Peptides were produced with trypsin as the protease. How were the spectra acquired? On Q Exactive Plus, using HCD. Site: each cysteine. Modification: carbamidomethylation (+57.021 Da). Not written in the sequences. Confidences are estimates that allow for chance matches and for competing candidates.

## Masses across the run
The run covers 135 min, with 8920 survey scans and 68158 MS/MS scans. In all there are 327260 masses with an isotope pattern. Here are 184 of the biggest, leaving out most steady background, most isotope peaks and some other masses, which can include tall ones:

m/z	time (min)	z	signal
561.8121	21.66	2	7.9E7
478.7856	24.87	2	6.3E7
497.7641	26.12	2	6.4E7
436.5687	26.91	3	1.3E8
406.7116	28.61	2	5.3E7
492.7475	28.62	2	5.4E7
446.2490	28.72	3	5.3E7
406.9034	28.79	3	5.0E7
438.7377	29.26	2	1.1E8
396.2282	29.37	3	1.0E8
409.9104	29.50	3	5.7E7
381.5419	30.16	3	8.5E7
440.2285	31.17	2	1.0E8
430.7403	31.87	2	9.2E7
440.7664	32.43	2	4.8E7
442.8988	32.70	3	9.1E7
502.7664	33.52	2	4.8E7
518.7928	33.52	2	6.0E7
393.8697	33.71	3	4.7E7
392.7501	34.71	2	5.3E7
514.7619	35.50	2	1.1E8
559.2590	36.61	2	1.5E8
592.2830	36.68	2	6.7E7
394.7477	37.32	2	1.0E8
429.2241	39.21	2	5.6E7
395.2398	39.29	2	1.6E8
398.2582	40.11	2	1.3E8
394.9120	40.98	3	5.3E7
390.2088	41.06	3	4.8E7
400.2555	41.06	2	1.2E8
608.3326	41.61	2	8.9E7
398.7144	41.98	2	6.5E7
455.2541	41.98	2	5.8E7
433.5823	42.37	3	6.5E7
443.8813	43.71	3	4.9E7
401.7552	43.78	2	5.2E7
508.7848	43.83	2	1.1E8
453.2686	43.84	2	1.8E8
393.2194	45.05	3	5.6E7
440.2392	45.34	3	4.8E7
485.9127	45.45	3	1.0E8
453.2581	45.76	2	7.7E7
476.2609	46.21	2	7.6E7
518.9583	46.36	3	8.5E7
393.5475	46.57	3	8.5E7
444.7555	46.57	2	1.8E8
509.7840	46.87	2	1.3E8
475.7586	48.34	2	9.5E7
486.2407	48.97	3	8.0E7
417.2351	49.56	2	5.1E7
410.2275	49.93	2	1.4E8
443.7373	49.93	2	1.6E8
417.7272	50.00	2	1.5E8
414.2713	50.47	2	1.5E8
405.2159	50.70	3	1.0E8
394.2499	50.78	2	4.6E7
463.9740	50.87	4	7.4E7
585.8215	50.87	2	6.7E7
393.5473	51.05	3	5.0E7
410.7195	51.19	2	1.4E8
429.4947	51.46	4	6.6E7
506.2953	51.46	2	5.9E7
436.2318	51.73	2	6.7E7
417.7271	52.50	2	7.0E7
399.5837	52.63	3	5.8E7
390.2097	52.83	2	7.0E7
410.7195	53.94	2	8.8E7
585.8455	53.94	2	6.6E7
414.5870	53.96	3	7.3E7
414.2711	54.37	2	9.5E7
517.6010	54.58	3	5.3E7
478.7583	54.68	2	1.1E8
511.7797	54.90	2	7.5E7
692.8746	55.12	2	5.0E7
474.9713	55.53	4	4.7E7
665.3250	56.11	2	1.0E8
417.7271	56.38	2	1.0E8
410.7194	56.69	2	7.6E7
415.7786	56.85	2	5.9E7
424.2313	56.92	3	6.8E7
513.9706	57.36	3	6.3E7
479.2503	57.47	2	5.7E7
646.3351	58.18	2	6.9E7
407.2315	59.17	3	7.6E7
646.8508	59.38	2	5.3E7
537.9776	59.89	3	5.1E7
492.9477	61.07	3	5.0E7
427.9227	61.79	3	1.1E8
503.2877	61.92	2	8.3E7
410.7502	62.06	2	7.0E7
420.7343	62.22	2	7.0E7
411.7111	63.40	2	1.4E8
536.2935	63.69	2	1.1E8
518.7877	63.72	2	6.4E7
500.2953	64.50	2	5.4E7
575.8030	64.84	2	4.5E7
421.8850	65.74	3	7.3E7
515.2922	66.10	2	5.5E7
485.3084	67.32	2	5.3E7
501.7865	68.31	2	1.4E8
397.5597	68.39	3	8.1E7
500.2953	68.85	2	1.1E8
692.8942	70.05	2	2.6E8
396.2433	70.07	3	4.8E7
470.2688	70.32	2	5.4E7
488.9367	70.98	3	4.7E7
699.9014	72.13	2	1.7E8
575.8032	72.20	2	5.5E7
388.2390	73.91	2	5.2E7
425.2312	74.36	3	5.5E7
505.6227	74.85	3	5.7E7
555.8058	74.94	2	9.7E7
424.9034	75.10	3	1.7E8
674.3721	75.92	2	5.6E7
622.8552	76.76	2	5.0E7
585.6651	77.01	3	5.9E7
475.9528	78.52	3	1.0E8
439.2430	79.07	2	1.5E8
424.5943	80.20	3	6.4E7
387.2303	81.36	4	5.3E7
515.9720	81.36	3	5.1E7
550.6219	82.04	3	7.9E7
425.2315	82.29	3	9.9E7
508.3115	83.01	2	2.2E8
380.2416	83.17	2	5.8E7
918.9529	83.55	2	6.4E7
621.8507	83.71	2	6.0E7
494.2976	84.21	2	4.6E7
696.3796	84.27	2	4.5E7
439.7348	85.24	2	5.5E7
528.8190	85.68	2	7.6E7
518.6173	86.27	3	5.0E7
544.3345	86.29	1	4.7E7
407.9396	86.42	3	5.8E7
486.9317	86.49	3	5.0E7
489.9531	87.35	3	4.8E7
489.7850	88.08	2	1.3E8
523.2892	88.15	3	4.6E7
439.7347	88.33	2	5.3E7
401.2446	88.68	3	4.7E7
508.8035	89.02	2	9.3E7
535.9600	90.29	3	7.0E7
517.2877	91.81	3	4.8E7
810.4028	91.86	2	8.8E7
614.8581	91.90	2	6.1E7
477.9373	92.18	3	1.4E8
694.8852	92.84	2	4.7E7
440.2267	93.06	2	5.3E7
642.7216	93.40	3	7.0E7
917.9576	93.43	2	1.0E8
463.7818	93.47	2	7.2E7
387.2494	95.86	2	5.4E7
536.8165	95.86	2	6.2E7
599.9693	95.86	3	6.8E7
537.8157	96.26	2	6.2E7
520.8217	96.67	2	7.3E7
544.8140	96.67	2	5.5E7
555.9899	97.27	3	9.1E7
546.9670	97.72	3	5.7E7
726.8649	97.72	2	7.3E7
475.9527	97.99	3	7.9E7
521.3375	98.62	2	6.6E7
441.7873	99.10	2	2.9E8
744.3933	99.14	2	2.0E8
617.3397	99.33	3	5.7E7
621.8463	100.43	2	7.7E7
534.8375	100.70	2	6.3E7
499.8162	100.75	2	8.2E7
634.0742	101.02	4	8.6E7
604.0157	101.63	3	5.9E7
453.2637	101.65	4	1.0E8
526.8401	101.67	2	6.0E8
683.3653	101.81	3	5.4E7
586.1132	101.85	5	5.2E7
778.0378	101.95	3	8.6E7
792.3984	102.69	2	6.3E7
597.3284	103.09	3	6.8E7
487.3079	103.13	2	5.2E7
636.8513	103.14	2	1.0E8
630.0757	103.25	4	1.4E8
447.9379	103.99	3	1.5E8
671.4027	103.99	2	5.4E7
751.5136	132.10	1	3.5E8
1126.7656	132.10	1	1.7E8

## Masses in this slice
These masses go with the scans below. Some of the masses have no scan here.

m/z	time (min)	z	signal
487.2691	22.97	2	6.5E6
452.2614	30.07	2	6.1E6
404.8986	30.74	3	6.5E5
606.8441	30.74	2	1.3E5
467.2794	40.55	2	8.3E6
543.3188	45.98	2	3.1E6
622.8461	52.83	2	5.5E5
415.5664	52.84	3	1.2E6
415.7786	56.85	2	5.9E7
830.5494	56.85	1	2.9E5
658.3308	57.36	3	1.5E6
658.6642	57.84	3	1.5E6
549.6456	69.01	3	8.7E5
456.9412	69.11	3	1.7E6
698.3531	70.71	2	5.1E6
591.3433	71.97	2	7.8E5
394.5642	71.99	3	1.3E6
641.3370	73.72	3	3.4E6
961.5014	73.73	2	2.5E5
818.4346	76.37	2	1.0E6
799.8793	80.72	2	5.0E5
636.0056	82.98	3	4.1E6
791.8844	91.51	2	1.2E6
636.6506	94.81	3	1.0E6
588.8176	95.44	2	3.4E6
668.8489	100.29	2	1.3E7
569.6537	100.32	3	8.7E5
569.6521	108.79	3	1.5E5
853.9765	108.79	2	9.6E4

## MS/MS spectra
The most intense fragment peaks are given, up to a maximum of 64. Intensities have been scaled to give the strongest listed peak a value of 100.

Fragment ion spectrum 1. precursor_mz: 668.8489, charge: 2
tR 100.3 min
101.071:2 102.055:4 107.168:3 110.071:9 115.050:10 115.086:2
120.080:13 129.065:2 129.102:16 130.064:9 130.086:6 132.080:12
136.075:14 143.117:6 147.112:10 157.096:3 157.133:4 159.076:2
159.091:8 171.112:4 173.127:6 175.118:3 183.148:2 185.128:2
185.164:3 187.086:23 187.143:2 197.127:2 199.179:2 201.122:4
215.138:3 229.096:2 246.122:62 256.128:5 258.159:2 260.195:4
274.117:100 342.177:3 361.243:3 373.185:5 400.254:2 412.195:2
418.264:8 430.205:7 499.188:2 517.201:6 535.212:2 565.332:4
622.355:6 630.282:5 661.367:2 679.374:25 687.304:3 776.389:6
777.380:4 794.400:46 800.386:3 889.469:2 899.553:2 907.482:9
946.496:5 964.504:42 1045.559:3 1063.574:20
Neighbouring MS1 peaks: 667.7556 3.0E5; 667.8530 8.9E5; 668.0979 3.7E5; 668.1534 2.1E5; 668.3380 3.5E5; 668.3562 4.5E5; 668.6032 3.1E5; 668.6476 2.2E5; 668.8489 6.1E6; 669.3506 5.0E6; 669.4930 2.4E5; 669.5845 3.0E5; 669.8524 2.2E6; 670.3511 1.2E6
Identified fragments: 115.050 is internal GG; 120.080 is immonium F; 129.102 is y1-H2O; 130.086 is y1-NH3; 143.117 is internal GL-CO; 147.112 is y1; 157.096 is internal VG; 159.076 is internal GT; 159.091 is immonium W; 171.112 is internal GL; 187.143 is internal TI-CO; 197.127 is internal TI-H2O; 215.138 is internal TI; 246.122 is a2; 260.195 is y2; 274.117 is b2; 361.243 is y3; 373.185 is b3; 400.254 is y4-H2O; 412.195 is b4-H2O; 418.264 is y4; 430.205 is b4; 565.332 is y5; 622.355 is y6; 661.367 is y7-H2O; 679.374 is y7; 776.389 is y8-H2O; 777.380 is y8-NH3; 794.400 is y8; 889.469 is y9-H2O; 907.482 is y9; 946.496 is y10-H2O; 964.504 is y10; 1045.559 is y11-H2O; 1063.574 is y11
Suggested sequence: SWVGLDGGFGTIK
How sure: 0.99

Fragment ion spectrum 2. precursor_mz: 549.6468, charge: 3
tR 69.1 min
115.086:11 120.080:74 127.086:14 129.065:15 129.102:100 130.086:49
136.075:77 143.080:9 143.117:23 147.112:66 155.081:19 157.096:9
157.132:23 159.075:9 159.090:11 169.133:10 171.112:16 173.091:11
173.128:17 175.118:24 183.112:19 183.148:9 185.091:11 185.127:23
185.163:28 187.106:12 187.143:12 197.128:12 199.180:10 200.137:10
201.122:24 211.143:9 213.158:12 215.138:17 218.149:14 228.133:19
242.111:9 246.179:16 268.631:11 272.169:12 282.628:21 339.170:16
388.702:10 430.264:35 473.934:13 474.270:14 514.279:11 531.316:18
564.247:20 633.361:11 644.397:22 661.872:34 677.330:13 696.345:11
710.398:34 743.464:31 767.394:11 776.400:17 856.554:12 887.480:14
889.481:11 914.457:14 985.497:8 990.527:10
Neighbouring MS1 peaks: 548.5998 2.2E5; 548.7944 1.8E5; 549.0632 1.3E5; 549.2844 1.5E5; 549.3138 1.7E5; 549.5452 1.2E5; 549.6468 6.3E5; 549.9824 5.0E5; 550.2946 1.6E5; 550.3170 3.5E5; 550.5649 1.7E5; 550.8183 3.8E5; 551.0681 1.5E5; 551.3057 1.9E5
Identified fragments: 129.065 is b2; 129.102 is y1-H2O; 130.086 is y1-NH3; 147.112 is y1; 200.137 is a3; 228.133 is b3; 242.111 is internal PGS; 246.179 is y2; 430.264 is y4; 473.934 is y15^3; 474.270 is y15^3+i; 514.279 is y5-NH3; 531.316 is y5; 633.361 is y13^2; 644.397 is y6; 661.872 is y14^2; 710.398 is y15^2; 743.464 is y7; 856.554 is y8
Suggested sequence: GAVPGSAGGHLVITPSVK
How sure: 0.99

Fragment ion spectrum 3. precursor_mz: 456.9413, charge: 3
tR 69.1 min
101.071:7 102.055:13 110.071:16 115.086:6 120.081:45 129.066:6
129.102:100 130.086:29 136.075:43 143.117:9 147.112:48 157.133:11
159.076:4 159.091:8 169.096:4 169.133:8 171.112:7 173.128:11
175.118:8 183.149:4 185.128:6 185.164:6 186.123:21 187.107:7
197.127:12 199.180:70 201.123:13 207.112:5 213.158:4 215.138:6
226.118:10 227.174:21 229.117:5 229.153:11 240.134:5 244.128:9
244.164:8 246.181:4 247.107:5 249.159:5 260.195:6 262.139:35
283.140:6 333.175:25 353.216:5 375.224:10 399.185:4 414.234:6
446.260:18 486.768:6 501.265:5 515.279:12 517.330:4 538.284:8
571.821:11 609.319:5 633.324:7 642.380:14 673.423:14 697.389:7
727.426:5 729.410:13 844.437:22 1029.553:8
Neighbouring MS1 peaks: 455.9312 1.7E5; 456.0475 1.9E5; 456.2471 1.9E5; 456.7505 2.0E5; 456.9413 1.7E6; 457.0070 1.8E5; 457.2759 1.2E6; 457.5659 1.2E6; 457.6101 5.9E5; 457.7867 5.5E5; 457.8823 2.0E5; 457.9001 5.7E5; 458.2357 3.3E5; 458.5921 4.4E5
Identified fragments: 129.102 is y1-H2O; 130.086 is y1-NH3; 147.112 is y1; 199.180 is a2; 227.174 is b2; 244.128 is y2-H2O; 262.139 is y2; 333.175 is y3; 399.185 is internal DSPV; 414.234 is internal LGKD; 446.260 is y4; 486.768 is y9^2; 515.279 is y10^2; 571.821 is y11^2; 642.380 is y6; 727.426 is b7; 729.410 is y7; 844.437 is y8; 1029.553 is y10
Suggested sequence: LLLGKDSPVIADK
How sure: 0.99

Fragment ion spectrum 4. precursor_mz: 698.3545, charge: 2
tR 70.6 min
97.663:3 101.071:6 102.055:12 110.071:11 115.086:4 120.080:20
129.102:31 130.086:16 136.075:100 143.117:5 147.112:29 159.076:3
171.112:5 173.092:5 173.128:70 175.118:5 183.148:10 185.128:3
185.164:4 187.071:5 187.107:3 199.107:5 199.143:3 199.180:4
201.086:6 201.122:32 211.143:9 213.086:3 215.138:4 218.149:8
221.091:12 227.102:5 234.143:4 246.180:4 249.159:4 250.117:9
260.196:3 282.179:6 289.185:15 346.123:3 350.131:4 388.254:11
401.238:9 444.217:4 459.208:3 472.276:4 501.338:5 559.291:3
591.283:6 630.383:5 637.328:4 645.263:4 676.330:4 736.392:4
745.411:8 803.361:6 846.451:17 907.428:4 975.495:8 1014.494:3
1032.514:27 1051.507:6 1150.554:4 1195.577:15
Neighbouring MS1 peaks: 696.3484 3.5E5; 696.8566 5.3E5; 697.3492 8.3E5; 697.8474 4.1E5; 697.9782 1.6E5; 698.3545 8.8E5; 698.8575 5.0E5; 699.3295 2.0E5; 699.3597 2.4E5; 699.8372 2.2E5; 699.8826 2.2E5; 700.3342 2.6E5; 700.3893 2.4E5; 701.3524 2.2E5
Identified fragments: 102.055 is immonium E; 129.102 is y1-H2O; 130.086 is y1-NH3; 136.075 is immonium Y; 143.117 is internal VA-CO; 147.112 is y1; 159.076 is internal GE-CO; 171.112 is internal VA; 173.128 is a2; 187.071 is internal GE; 201.122 is b2; 218.149 is y2; 221.091 is internal YG; 289.185 is y3; 346.123 is internal ETD; 350.131 is internal YGE; 388.254 is y4; 459.208 is internal TDEI; 501.338 is y5; 630.383 is y6; 745.411 is y7; 846.451 is y8; 975.495 is y9; 1032.514 is y10; 1195.577 is y11
Suggested sequence: SLYGETDEIVAAK
How sure: 0.99

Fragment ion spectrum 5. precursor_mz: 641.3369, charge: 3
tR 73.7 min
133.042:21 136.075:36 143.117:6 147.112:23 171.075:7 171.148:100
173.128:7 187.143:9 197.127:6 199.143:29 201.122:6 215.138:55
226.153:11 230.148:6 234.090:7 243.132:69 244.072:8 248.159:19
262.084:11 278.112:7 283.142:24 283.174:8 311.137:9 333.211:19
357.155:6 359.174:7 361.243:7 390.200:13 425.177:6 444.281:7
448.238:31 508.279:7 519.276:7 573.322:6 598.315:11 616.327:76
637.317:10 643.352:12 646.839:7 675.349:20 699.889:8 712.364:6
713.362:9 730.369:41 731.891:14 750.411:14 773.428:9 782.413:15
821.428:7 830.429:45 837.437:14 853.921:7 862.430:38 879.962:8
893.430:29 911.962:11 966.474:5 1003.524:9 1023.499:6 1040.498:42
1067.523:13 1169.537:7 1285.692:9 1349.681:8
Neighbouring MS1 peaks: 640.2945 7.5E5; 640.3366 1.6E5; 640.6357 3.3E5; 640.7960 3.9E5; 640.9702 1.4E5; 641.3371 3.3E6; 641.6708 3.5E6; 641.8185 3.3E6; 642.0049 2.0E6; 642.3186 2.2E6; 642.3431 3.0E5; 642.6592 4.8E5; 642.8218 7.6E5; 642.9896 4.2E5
Identified fragments: 133.042 is immonium C(cam); 147.112 is y1; 171.148 is a2; 199.143 is b2; 230.148 is y2-H2O; 248.159 is y2; 283.174 is internal GPK; 359.174 is b3; 361.243 is y3; 444.281 is y4-CH4SO; 508.279 is y4; 573.322 is y5-CH4SO; 598.315 is y10^2; 637.317 is y5; 643.352 is y12-CH4SO^2; 646.839 is y11^2; 675.349 is y12^2; 699.889 is y13-CH4SO^2; 731.891 is y13^2; 750.411 is y6; 782.413 is y14^2; 830.429 is y15-CH4SO^2; 837.437 is y7; 853.921 is y15-NH3^2; 862.430 is y15^2; 879.962 is y16-CH4SO^2; 911.962 is y16^2; 966.474 is y8; 1003.524 is y9-CH4SO; 1067.523 is y9; 1285.692 is y12-CH4SO; 1349.681 is y12
Suggested sequence: VVCTIGPKTESIEM(ox)LTK
How sure: 0.99

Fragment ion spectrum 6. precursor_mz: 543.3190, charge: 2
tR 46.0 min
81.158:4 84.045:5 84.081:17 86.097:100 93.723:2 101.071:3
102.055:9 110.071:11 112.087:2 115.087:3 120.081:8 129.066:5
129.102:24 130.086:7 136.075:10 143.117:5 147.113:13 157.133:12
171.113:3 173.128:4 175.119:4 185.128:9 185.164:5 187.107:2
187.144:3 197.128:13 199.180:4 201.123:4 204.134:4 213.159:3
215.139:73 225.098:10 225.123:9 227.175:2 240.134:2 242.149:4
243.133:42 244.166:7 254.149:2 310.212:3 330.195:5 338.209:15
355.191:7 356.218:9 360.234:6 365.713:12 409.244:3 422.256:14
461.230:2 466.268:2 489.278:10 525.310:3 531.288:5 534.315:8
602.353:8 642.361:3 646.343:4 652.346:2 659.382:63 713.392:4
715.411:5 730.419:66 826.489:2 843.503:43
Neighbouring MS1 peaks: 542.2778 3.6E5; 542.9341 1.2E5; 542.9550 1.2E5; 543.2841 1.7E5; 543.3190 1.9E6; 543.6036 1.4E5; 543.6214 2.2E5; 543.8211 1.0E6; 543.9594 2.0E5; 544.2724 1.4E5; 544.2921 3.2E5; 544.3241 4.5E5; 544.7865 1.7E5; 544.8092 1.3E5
Identified fragments: 84.045 is immonium E-H2O; 84.081 is immonium K-NH3; 86.097 is immonium L/I; 101.071 is internal AG-CO; 102.055 is a1; 112.087 is immonium R-NH3; 129.066 is internal AG; 129.102 is y1-H2O; 130.086 is y1-NH3; 143.117 is internal GI-CO; 147.113 is y1; 157.133 is internal LA-CO; 171.113 is internal GI; 185.128 is internal LA; 187.107 is y2-NH3; 199.180 is internal IL-CO; 204.134 is y2; 215.139 is a2; 225.123 is b2-H2O; 227.175 is internal IL; 242.149 is internal LAG; 243.133 is b2; 330.195 is y6^2; 338.209 is b3-H2O; 356.218 is b3; 360.234 is y3; 365.713 is y7^2; 409.244 is b4-H2O; 422.256 is y8^2; 466.268 is b5-H2O; 489.278 is y4; 534.315 is precursor-H2O^2; 642.361 is y6-NH3; 659.382 is y6; 713.392 is y7-NH3; 730.419 is y7; 843.503 is y8
Suggested sequence: EILAGIERGK
How sure: 0.99

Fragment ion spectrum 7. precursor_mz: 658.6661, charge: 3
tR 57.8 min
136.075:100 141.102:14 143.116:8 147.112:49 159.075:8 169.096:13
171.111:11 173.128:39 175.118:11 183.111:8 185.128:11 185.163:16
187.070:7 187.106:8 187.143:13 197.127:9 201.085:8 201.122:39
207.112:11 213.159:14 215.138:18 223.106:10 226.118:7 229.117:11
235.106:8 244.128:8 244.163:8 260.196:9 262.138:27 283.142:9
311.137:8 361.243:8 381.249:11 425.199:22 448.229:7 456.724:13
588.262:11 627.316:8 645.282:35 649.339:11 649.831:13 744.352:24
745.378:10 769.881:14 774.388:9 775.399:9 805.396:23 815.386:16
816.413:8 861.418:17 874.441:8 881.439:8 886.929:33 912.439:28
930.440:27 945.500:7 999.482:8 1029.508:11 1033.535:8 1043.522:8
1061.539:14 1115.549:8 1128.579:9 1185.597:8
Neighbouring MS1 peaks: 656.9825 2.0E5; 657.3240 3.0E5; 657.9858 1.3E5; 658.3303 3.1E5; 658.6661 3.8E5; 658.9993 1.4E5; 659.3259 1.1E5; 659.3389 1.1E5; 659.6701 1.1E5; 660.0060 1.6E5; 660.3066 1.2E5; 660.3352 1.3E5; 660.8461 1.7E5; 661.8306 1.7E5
Identified fragments: 136.075 is immonium Y; 141.102 is internal PA-CO; 143.116 is internal AV-CO; 147.112 is y1; 159.075 is internal AS; 169.096 is internal PA; 171.111 is internal AV; 173.128 is a2; 183.111 is b2-H2O; 201.122 is b2; 207.112 is internal YA-CO; 235.106 is internal YA; 244.128 is y2-H2O; 262.138 is y2; 425.199 is y3; 448.229 is internal YAGR; 456.724 is y8^2; 588.262 is y4; 645.282 is y5; 744.352 is y6; 769.881 is y15^2; 805.396 is y16^2; 815.386 is y7; 886.929 is y17^2; 912.439 is y8; 930.440 is y18^2; 999.482 is y9; 1033.535 is a11; 1043.522 is b11-H2O; 1061.539 is b11
Suggested sequence: LSYAGRPASASPAVGYYDK with an M+1 precursor
How sure: 0.99

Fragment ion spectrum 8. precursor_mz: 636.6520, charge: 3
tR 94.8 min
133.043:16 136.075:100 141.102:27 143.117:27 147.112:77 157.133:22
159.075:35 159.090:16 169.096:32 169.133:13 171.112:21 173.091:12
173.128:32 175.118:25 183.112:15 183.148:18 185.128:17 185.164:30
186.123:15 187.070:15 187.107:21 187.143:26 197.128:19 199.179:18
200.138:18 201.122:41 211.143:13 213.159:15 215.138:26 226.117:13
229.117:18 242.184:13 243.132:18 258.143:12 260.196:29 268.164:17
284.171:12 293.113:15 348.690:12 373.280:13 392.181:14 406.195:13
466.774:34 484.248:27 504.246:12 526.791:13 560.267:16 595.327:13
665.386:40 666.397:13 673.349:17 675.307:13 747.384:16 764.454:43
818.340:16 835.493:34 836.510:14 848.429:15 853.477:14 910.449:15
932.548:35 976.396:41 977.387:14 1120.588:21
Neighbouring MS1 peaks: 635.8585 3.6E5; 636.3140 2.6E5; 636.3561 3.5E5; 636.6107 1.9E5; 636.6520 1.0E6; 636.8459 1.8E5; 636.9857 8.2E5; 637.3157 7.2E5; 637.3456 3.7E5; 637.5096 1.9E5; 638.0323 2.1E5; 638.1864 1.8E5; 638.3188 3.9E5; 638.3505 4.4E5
Identified fragments: 133.043 is immonium C(cam); 136.075 is immonium Y; 147.112 is y1; 159.075 is b2; 187.143 is y3^2; 242.184 is y2-H2O; 260.196 is y2; 268.164 is internal PAV; 373.280 is y3; 392.181 is internal VYE; 406.195 is internal YEI; 466.774 is y8^2; 560.267 is internal PAVYE; 665.386 is y5; 673.349 is internal PAVYEI; 675.307 is b6; 764.454 is y6; 835.493 is y7; 932.548 is y8; 976.396 is b9
Suggested sequence: SACDKLN(deam)ADPAVYEILK
How sure: 0.95

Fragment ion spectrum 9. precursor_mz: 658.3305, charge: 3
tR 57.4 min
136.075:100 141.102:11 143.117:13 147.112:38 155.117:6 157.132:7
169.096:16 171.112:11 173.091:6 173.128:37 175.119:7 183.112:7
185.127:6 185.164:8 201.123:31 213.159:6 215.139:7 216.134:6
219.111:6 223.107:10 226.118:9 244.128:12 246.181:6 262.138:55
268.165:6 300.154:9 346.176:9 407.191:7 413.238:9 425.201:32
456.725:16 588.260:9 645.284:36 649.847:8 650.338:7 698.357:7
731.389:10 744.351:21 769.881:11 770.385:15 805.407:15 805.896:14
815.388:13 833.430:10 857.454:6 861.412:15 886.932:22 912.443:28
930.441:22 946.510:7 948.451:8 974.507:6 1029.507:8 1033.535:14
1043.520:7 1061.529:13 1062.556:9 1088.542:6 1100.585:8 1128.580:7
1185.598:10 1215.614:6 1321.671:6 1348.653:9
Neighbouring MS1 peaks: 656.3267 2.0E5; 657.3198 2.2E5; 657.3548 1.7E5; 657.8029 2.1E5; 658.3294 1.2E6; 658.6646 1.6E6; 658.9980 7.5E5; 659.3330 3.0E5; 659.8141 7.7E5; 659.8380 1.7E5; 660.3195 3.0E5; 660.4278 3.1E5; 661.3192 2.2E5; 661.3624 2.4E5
Identified fragments: 136.075 is immonium Y; 141.102 is internal PA-CO; 143.117 is internal AV-CO; 147.112 is y1; 169.096 is internal PA; 171.112 is internal AV; 173.128 is a2; 183.112 is b2-H2O; 201.123 is b2; 244.128 is y2-H2O; 262.138 is y2; 268.165 is internal PAV; 346.176 is b3-H2O; 407.191 is y3-H2O; 425.201 is y3; 456.725 is y8^2; 588.260 is y4; 645.284 is y5; 744.351 is y6; 769.881 is y15^2; 770.385 is y15^2+i; 805.407 is y16^2; 815.388 is y7; 886.932 is y17^2; 912.443 is y8; 930.441 is y18^2; 946.510 is a10; 974.507 is b10; 1033.535 is a11; 1043.520 is b11-H2O; 1061.529 is b11
Suggested sequence: LSYAGRPASASPAVGYYDK
How sure: 0.99

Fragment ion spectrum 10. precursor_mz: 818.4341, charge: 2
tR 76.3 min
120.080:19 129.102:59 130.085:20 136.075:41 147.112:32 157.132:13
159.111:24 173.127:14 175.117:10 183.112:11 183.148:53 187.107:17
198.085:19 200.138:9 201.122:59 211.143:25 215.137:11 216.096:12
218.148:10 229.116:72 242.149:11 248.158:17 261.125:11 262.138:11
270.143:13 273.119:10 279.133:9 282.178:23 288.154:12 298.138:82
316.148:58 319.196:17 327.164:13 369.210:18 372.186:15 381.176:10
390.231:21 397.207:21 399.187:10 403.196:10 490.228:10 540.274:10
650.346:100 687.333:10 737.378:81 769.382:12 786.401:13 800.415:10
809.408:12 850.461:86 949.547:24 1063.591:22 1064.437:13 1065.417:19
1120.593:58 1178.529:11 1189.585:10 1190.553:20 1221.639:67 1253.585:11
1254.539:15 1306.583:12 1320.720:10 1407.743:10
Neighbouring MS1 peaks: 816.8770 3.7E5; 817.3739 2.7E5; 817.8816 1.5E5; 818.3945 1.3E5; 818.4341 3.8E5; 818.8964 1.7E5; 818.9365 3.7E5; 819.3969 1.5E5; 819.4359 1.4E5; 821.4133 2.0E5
Identified fragments: 129.102 is y1-H2O; 130.085 is y1-NH3; 136.075 is immonium Y; 147.112 is y1; 159.111 is internal SV-CO; 187.107 is internal SV; 201.122 is a2; 229.116 is b2; 248.158 is y2; 273.119 is internal TGN; 288.154 is a3; 298.138 is b3-H2O; 316.148 is b3; 319.196 is y3; 372.186 is internal VTGN; 390.231 is y4; 397.207 is b4-H2O; 403.196 is internal PYAA; 650.346 is y6; 687.333 is b7; 737.378 is y7; 786.401 is b8; 850.461 is y8; 1120.593 is y11; 1221.639 is y12; 1320.720 is y13; 1407.743 is y14
Suggested sequence: VESVTGNVLSPYAATK
How sure: 0.99

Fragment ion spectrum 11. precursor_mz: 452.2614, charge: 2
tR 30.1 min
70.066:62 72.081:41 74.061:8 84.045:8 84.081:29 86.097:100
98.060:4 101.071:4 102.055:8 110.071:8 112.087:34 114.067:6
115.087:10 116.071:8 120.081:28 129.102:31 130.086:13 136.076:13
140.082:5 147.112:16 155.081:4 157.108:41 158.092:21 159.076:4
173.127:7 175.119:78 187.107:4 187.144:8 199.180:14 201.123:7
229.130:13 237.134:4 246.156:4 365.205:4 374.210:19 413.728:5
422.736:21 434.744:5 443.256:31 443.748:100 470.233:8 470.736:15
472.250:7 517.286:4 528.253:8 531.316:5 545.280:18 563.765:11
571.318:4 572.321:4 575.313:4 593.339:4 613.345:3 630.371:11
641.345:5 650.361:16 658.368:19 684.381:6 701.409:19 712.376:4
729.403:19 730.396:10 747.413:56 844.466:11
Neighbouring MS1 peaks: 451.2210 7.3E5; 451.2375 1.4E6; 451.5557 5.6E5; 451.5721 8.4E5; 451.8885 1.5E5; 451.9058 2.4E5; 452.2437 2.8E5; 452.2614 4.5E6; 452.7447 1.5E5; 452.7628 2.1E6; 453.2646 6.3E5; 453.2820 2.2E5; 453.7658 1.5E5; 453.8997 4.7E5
Identified fragments: 70.066 is immonium P; 86.097 is immonium L/I; 112.087 is immonium R-NH3; 120.081 is immonium F; 155.081 is internal PG; 157.108 is y1-H2O; 158.092 is y1-NH3; 175.119 is y1; 229.130 is y2-NH3; 237.134 is b2-NH3; 246.156 is y2; 365.205 is b7^2; 374.210 is y7^2; 443.256 is precursor-H2O^2; 443.748 is precursor-NH3^2; 517.286 is a5; 528.253 is b5-NH3; 545.280 is b5; 593.339 is y5; 630.371 is a6; 641.345 is b6-NH3; 650.361 is y6; 658.368 is b6; 701.409 is a7; 712.376 is b7-NH3; 729.403 is b7; 747.413 is y7
Suggested sequence: RPGSFLAR
How sure: 0.99

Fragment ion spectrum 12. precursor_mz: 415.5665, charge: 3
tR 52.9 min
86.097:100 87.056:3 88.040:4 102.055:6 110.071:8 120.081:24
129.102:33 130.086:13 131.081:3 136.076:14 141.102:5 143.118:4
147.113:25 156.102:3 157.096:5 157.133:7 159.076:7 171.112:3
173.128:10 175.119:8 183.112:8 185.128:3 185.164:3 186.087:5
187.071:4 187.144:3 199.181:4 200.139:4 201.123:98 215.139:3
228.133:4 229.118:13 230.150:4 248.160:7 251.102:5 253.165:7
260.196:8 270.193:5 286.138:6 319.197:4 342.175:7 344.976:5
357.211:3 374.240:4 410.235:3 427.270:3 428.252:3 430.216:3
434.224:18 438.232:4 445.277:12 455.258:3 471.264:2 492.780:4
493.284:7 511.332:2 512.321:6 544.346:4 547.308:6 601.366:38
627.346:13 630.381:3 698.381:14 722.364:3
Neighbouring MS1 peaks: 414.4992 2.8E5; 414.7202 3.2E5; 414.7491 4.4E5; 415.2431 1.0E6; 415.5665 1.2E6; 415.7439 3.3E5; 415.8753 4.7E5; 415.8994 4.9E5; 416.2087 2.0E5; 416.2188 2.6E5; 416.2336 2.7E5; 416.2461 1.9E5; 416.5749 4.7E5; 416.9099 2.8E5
Identified fragments: 86.097 is immonium L/I; 88.040 is immonium D; 102.055 is immonium E; 129.102 is y1-H2O; 130.086 is y1-NH3; 147.113 is y1; 230.150 is y2-H2O; 248.160 is y2; 253.165 is b2-NH3; 270.193 is b2; 319.197 is y3; 434.224 is y4; 512.321 is b4; 547.308 is y5; 627.346 is b5; 698.381 is b6
Suggested sequence: LRIEDALN(deam)ATK
How sure: 0.99

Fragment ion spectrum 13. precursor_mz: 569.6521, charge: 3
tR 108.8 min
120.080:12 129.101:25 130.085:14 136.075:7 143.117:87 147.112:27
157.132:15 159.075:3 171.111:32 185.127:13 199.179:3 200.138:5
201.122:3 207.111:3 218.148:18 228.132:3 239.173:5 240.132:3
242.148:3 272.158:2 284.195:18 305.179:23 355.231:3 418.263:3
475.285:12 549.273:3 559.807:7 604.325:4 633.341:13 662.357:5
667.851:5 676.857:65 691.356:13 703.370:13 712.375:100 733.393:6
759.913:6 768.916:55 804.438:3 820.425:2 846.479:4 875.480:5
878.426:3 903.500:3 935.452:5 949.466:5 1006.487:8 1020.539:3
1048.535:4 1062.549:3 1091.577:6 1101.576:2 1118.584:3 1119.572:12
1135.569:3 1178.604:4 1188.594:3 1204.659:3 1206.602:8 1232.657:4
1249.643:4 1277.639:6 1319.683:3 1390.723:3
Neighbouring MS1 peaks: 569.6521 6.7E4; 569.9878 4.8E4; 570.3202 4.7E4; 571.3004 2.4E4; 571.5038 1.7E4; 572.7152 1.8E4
Identified fragments: 120.080 is immonium F; 129.101 is y1-H2O; 130.085 is y1-NH3; 143.117 is a2; 147.112 is y1; 157.132 is internal IA-CO; 159.075 is internal AS; 171.111 is b2; 185.127 is internal IA; 200.138 is y2-H2O; 201.122 is y2-NH3; 218.148 is y2; 272.158 is internal IAS; 284.195 is b3; 305.179 is y3; 355.231 is b4; 418.263 is y4; 475.285 is y5; 559.807 is y11^2; 604.325 is y6; 633.341 is y12^2; 667.851 is y13-H2O^2; 676.857 is y13^2; 691.356 is y7; 703.370 is y14-H2O^2; 712.375 is y14^2; 759.913 is y15-H2O^2; 768.916 is y15^2; 804.438 is y8; 875.480 is y9; 903.500 is b9; 1101.576 is y11-NH3; 1204.659 is a12; 1232.657 is b12
Suggested sequence: GIIASFSRALSEGLSAK
How sure: 0.99

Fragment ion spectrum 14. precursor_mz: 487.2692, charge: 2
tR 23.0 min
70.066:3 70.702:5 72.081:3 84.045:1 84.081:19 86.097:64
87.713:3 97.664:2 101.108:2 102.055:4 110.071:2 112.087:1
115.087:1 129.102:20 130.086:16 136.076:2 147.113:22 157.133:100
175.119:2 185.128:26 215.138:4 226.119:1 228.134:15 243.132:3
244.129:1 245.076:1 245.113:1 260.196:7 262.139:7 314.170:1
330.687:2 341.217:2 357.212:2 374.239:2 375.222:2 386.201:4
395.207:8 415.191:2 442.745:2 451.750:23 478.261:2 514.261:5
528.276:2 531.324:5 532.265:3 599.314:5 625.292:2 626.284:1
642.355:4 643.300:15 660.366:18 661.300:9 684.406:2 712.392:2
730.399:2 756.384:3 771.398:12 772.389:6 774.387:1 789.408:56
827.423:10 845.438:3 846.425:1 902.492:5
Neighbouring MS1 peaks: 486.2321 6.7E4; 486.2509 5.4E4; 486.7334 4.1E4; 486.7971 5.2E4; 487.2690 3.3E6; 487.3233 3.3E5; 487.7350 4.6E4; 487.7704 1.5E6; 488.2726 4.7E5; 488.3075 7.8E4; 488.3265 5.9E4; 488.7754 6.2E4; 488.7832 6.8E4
Identified fragments: 84.045 is immonium E-H2O; 84.081 is immonium K-NH3; 86.097 is immonium L/I; 101.108 is immonium K; 102.055 is immonium E; 112.087 is immonium R-NH3; 129.102 is y1-H2O; 130.086 is y1-NH3; 147.113 is y1; 157.133 is a2; 185.128 is b2; 215.138 is internal LE-CO; 243.132 is internal LE; 244.129 is y2-H2O; 245.113 is y2-NH3; 262.139 is y2; 314.170 is b3; 330.687 is y5^2; 357.212 is y3-H2O; 375.222 is y3; 386.201 is y6-H2O^2; 395.207 is y6^2; 415.191 is internal EER; 442.745 is y7-H2O^2; 451.750 is y7^2; 478.261 is precursor-H2O^2; 514.261 is internal ERLD; 528.276 is internal LEER; 531.324 is y4; 599.314 is b5; 642.355 is y5-H2O; 660.366 is y5; 684.406 is a6; 712.392 is b6; 771.398 is y6-H2O; 789.408 is y6; 827.423 is b7; 902.492 is y7
Suggested sequence: ALEERLDK
How sure: 0.98

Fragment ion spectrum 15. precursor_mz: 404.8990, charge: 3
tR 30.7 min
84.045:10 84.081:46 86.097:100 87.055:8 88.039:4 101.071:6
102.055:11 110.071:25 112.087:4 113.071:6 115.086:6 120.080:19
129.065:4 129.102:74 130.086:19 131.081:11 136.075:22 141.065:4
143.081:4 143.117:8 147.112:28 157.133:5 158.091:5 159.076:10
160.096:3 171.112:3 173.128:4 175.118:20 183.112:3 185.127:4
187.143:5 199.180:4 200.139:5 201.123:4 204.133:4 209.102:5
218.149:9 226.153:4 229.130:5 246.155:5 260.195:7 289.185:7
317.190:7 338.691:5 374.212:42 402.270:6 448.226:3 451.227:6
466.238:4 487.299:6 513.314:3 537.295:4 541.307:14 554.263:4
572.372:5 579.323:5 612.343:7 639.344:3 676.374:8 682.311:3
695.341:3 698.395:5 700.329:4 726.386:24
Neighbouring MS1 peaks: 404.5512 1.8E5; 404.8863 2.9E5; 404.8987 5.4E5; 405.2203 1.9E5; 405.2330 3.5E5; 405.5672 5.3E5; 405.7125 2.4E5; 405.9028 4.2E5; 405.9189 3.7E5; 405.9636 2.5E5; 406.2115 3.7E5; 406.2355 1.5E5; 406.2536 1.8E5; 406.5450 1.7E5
Identified fragments: 84.045 is immonium E-H2O; 86.097 is immonium L/I; 87.055 is immonium N; 102.055 is immonium E; 112.087 is immonium R-NH3; 158.091 is y1-NH3; 175.118 is y1; 229.130 is y2-NH3; 246.155 is y2; 317.190 is y3; 374.212 is y4; 487.299 is y5; 513.314 is a5; 541.307 is b5; 612.343 is b6; 698.395 is a7; 726.386 is b7
Suggested sequence: LRAAEANIGAAR
How sure: 0.95
Apparently also in the isolation window: HAGSLAPKFER, 3+, precursor 404.89. Ions: 209.102 is b2; 451.227 is y3; 466.238 is b5; 579.323 is y4; 676.374 is y5

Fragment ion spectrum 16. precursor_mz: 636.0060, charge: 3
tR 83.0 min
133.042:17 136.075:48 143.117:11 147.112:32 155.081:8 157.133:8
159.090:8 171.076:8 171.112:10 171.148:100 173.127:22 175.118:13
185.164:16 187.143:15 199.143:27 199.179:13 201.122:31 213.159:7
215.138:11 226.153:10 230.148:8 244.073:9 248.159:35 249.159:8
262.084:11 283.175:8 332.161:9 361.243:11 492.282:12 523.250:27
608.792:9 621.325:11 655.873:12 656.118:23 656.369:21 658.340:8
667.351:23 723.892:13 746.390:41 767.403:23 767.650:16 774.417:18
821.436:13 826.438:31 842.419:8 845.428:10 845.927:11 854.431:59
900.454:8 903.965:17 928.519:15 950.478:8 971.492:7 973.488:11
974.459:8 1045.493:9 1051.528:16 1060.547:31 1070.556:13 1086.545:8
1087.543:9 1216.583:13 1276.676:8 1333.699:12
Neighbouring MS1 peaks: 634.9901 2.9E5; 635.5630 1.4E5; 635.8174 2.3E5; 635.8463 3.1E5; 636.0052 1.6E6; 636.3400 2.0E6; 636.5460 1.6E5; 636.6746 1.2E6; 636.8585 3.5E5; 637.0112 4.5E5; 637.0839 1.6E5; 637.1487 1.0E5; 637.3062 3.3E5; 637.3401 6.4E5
Relative to scan 5, this peptide measures about 15.99 Da lighter. Shared peaks include that scan's b2, y1, y2 and y3. Shifted by that mass: scan 5's y4 to 492.282, y5 to 621.325, y7 to 821.436, y8 to 950.478, y9 to 1051.528.
Identified fragments: 133.042 is immonium C(cam); 143.117 is internal IG-CO; 147.112 is y1; 155.081 is internal GP; 171.112 is internal IG; 171.148 is a2; 173.127 is internal SI-CO; 187.143 is internal TI-CO; 199.143 is b2; 201.122 is internal SI; 215.138 is internal TI; 226.153 is internal PK; 230.148 is y2-H2O; 244.073 is internal CT-H2O; 248.159 is y2; 262.084 is internal CT; 283.175 is internal GPK; 361.243 is y3; 492.282 is y4; 621.325 is y5; 658.340 is y12-H2O^2; 667.351 is y12^2; 723.892 is y13^2; 774.417 is y14^2; 821.436 is y7; 845.428 is y15-H2O^2; 845.927 is y15-NH3^2; 854.431 is y15^2; 903.965 is y16^2; 950.478 is y8; 1051.528 is y9; 1276.676 is y11; 1333.699 is y12
Suggested sequence: VVCTIGPKTESIEMLTK
How sure: 0.99

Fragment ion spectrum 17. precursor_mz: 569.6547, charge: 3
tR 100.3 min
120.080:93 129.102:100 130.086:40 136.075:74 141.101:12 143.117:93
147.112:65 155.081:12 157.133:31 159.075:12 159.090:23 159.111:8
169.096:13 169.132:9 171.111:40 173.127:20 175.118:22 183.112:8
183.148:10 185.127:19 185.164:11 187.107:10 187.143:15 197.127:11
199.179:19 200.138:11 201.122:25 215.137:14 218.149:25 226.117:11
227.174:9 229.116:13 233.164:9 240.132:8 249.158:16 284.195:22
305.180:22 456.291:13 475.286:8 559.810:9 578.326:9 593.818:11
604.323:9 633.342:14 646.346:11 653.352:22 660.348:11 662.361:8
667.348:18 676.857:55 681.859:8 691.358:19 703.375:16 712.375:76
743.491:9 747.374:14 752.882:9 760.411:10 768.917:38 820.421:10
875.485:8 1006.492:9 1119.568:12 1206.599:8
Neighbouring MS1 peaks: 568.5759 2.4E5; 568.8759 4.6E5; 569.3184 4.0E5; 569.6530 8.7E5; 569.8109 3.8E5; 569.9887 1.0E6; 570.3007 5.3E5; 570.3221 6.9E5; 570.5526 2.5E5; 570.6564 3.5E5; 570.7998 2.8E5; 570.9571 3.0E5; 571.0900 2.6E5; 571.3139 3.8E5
The same precursor as scan 13, but 8 min earlier. The peaks in common include that scan's y6, y7, y9, y11^2, y12^2, y13^2, y14^2 and y15^2.
Identified fragments: 120.080 is immonium F; 129.102 is y1-H2O; 130.086 is y1-NH3; 143.117 is a2; 147.112 is y1; 157.133 is internal IA-CO; 159.075 is internal AS; 171.111 is b2; 185.127 is internal IA; 199.179 is internal II-CO; 200.138 is y2-H2O; 201.122 is y2-NH3; 218.149 is y2; 227.174 is internal II; 284.195 is b3; 305.180 is y3; 475.286 is y5; 559.810 is y11^2; 604.323 is y6; 633.342 is y12^2; 676.857 is y13^2; 691.358 is y7; 703.375 is y14-H2O^2; 712.375 is y14^2; 760.411 is y15-NH3^2; 768.917 is y15^2; 875.485 is y9
Suggested sequence: GIIASFSRALSEGLSAK
How sure: 0.99

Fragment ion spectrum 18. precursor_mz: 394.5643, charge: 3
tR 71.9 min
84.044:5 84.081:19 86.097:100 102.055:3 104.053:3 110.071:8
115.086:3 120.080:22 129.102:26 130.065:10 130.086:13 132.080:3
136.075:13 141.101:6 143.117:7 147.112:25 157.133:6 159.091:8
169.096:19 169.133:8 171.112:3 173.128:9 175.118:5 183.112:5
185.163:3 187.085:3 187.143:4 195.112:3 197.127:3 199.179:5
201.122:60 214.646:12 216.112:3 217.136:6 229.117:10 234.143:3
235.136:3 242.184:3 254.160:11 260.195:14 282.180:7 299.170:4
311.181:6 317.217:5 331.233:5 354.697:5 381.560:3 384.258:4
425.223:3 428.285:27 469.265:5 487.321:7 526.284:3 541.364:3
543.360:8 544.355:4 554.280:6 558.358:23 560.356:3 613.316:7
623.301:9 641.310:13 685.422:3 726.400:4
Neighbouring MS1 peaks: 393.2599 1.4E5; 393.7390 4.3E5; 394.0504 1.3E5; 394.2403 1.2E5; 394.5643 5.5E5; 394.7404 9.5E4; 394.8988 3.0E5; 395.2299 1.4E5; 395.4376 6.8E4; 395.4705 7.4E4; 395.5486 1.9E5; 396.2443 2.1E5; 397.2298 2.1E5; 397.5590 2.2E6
Identified fragments: 84.081 is immonium K-NH3; 86.097 is immonium L/I; 129.102 is y1-H2O; 130.086 is y1-NH3; 147.112 is y1; 159.091 is immonium W; 214.646 is y4^2; 242.184 is y2-H2O; 254.160 is b2; 260.195 is y2; 282.180 is internal LPA; 311.181 is b3; 331.233 is y3; 428.285 is y4; 526.284 is a5; 541.364 is y5; 554.280 is b5; 613.316 is a6; 623.301 is b6-H2O; 641.310 is b6; 685.422 is y7
Suggested sequence: RPGWGSLPAIK
How sure: 0.99

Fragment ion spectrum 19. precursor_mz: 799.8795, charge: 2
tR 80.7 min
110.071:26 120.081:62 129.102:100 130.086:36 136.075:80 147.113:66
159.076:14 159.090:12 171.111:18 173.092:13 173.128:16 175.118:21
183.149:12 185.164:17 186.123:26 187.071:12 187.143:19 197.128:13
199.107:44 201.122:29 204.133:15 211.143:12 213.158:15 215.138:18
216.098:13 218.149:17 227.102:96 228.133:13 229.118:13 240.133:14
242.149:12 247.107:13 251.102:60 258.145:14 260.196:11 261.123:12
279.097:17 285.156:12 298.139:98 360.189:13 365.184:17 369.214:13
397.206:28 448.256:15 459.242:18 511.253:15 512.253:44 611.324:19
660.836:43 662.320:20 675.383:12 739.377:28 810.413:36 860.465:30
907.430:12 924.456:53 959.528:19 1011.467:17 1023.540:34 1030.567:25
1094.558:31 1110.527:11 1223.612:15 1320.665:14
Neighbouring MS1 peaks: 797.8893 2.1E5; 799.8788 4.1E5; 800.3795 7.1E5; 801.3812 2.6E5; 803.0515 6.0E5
Identified fragments: 120.081 is immonium F; 129.102 is y1-H2O; 130.086 is y1-NH3; 136.075 is immonium Y; 147.113 is y1; 171.111 is internal AV; 199.107 is internal PE-CO; 201.122 is y2-NH3; 218.149 is y2; 227.102 is internal PE; 228.133 is internal QV; 251.102 is a2; 261.123 is internal YP; 279.097 is b2; 285.156 is internal AVN; 298.139 is internal PEA; 365.184 is y3; 397.206 is y7-NH3^2; 448.256 is y4-CH4SO; 511.253 is internal PEAVN; 512.253 is y4; 611.324 is y5; 660.836 is y12^2; 675.383 is y6-CH4SO; 739.377 is y6; 810.413 is y7; 860.465 is y8-CH4SO; 907.430 is y8-NH3; 924.456 is y8; 959.528 is y9-CH4SO; 1023.540 is y9; 1030.567 is y10-CH4SO; 1094.558 is y10; 1223.612 is y11; 1320.665 is y12
Suggested sequence: DYPEAVNAQVFM(ox)AK
How sure: 0.99

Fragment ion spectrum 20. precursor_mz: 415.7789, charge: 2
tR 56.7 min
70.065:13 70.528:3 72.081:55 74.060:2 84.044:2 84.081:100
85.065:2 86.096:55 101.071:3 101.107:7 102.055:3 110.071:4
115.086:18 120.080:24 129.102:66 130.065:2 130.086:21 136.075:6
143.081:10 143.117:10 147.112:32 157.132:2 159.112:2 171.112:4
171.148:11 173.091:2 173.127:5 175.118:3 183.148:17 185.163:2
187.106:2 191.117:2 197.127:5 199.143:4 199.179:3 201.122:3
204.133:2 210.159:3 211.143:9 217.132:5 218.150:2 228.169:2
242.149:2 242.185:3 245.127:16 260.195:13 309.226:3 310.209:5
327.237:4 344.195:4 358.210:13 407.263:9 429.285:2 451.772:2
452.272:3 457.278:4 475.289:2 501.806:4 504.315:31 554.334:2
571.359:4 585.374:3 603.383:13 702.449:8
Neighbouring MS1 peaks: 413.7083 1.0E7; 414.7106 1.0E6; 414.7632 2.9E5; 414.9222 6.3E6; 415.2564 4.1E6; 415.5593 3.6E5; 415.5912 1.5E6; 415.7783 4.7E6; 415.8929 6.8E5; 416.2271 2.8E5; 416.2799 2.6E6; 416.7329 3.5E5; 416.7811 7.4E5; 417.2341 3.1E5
Identified fragments: 70.065 is immonium P; 72.081 is immonium V; 84.081 is immonium K-NH3; 86.096 is immonium L/I; 101.107 is a1; 120.080 is immonium F; 129.102 is y1-H2O; 130.086 is y1-NH3; 147.112 is y1; 171.148 is internal VV-CO; 197.127 is internal VP; 199.143 is internal VV; 204.133 is b4-NH3^2; 210.159 is b2-H2O; 211.143 is b2-NH3; 217.132 is internal PF-CO; 228.169 is b2; 242.185 is y2-H2O; 245.127 is internal PF; 260.195 is y2; 309.226 is b3-H2O; 310.209 is b3-NH3; 327.237 is b3; 344.195 is internal VPF; 358.210 is internal PFL; 407.263 is y3; 457.278 is internal VPFL; 504.315 is y4; 554.334 is b5-NH3; 571.359 is b5; 603.383 is y5; 702.449 is y6
Suggested sequence: KVVPFLK
How sure: 0.99

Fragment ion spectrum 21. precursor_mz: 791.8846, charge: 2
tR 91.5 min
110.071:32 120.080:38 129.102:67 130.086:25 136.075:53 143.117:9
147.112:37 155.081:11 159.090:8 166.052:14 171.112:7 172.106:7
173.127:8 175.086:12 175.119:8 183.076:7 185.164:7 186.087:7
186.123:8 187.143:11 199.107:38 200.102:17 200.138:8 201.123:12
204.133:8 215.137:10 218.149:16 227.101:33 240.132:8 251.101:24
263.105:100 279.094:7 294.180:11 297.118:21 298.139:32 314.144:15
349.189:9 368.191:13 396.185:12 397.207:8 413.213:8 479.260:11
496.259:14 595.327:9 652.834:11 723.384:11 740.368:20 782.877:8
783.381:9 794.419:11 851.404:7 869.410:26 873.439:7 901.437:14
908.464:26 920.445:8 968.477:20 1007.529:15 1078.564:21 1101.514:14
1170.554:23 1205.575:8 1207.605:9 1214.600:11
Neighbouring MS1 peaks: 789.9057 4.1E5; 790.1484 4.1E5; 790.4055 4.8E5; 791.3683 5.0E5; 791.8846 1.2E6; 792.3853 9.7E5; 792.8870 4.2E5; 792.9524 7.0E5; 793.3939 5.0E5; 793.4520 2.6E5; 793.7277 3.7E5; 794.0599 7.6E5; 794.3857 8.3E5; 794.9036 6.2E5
Compared with scan 19, this peptide measures about 15.99 Da lighter. Shared peaks include that scan's b2, y1 and y2. Moved by the same mass: that scan's y3 to 349.189, y4 to 496.259, y5 to 595.327, y6 to 723.384, y7 to 794.419.
Identified fragments: 120.080 is immonium F; 129.102 is y1-H2O; 130.086 is y1-NH3; 136.075 is immonium Y; 147.112 is y1; 200.138 is y2-H2O; 201.123 is y2-NH3; 218.149 is y2; 251.101 is a2; 279.094 is b2; 298.139 is internal PEA; 314.144 is internal NAQ; 349.189 is y3; 397.207 is internal PEAV; 413.213 is internal VNAQ; 496.259 is y4; 595.327 is y5; 652.834 is y12^2; 723.384 is y6; 782.877 is precursor-H2O^2; 783.381 is precursor-H2O^2+i; 794.419 is y7; 908.464 is y8; 1007.529 is y9; 1078.564 is y10; 1207.605 is y11
Suggested sequence: DYPEAVNAQVFMAK
How sure: 0.99

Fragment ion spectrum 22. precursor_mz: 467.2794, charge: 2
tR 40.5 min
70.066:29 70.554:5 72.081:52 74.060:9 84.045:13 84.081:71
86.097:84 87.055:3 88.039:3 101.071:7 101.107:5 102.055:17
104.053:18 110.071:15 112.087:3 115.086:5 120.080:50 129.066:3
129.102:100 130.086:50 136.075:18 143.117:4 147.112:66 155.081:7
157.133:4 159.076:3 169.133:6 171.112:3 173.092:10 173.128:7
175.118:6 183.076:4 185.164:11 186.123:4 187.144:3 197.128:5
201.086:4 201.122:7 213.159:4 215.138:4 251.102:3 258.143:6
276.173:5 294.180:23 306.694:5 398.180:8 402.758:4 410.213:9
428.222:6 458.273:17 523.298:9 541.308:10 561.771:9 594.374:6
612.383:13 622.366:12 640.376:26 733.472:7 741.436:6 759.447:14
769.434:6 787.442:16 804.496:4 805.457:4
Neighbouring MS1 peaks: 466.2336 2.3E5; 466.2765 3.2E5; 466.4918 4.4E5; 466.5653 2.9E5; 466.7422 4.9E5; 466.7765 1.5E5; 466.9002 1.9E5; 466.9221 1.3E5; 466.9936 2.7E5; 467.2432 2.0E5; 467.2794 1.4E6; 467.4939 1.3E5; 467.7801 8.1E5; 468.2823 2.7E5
Identified fragments: 72.081 is immonium V; 84.045 is immonium E-H2O; 84.081 is immonium K-NH3; 86.097 is immonium L/I; 101.107 is immonium K; 102.055 is a1; 112.087 is immonium R-NH3; 120.080 is immonium F; 129.102 is y1-H2O; 130.086 is y1-NH3; 147.112 is y1; 173.092 is a2; 183.076 is b2-H2O; 185.164 is internal LV-CO; 201.086 is b2; 213.159 is internal LV; 294.180 is y2; 402.758 is y7^2; 410.213 is b4-H2O; 428.222 is b4; 458.273 is precursor-H2O^2; 523.298 is b5-H2O; 541.308 is b5; 612.383 is a6; 622.366 is b6-H2O; 640.376 is b6; 733.472 is y6; 759.447 is a7; 769.434 is b7-H2O; 787.442 is b7
Suggested sequence: EAARLVFK
How sure: 0.99

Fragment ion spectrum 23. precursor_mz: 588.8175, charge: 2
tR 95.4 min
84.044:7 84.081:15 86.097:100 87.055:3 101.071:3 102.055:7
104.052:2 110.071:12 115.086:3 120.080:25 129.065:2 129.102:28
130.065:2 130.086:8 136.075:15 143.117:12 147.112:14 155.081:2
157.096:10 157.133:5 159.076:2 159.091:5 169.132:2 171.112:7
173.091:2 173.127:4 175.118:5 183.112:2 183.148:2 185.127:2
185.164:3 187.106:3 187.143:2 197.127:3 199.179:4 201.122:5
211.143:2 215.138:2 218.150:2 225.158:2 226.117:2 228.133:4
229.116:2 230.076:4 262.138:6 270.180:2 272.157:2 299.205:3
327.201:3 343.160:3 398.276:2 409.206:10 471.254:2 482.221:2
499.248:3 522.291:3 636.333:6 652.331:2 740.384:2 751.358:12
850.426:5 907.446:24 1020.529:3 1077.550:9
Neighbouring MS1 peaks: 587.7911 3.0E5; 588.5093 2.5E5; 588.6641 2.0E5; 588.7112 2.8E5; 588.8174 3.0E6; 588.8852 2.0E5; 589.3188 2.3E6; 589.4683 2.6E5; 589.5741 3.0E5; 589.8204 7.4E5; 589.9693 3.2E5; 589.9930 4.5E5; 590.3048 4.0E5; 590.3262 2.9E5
Identified fragments: 84.081 is immonium K-NH3; 86.097 is immonium L/I; 87.055 is immonium N; 120.080 is immonium F; 129.102 is a2; 130.086 is y1-NH3; 143.117 is internal GL-CO; 147.112 is y1; 157.096 is b2; 171.112 is internal GL; 228.133 is internal NI; 230.076 is internal DN; 262.138 is y2; 270.180 is b3; 299.205 is a4; 327.201 is b4; 343.160 is internal DNI; 409.206 is y3; 522.291 is y4; 636.333 is y5; 751.358 is y6; 850.426 is y7; 907.446 is y8; 1020.529 is y9; 1077.550 is y10
Suggested sequence: VGLGVDNIFDK
How sure: 0.99

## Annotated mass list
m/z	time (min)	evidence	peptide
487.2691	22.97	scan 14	ALEERLDK
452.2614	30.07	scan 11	RPGSFLAR
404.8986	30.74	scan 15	LRAAEANIGAAR
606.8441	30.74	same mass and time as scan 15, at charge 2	LRAAEANIGAAR
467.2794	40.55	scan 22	EAARLVFK
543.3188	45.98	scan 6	EILAGIERGK
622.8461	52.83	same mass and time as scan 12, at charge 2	LRIEDALN(deam)ATK
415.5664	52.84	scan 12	LRIEDALN(deam)ATK
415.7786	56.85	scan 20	KVVPFLK
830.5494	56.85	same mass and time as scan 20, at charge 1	KVVPFLK
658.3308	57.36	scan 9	LSYAGRPASASPAVGYYDK
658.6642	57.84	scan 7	LSYAGRPASASPAVGYYDK with an M+1 precursor
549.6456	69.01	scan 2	GAVPGSAGGHLVITPSVK
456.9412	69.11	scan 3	LLLGKDSPVIADK
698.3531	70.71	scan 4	SLYGETDEIVAAK
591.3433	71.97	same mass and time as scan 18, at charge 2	RPGWGSLPAIK
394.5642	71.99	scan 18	RPGWGSLPAIK
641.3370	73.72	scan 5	VVCTIGPKTESIEM(ox)LTK
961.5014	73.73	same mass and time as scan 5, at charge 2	VVCTIGPKTESIEM(ox)LTK
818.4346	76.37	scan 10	VESVTGNVLSPYAATK
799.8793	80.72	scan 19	DYPEAVNAQVFM(ox)AK
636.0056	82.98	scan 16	VVCTIGPKTESIEMLTK
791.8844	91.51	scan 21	DYPEAVNAQVFMAK
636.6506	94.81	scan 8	SACDKLN(deam)ADPAVYEILK
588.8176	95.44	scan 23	VGLGVDNIFDK
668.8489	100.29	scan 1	SWVGLDGGFGTIK
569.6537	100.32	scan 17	GIIASFSRALSEGLSAK
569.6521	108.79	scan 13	GIIASFSRALSEGLSAK
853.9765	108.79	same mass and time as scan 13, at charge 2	GIIASFSRALSEGLSAK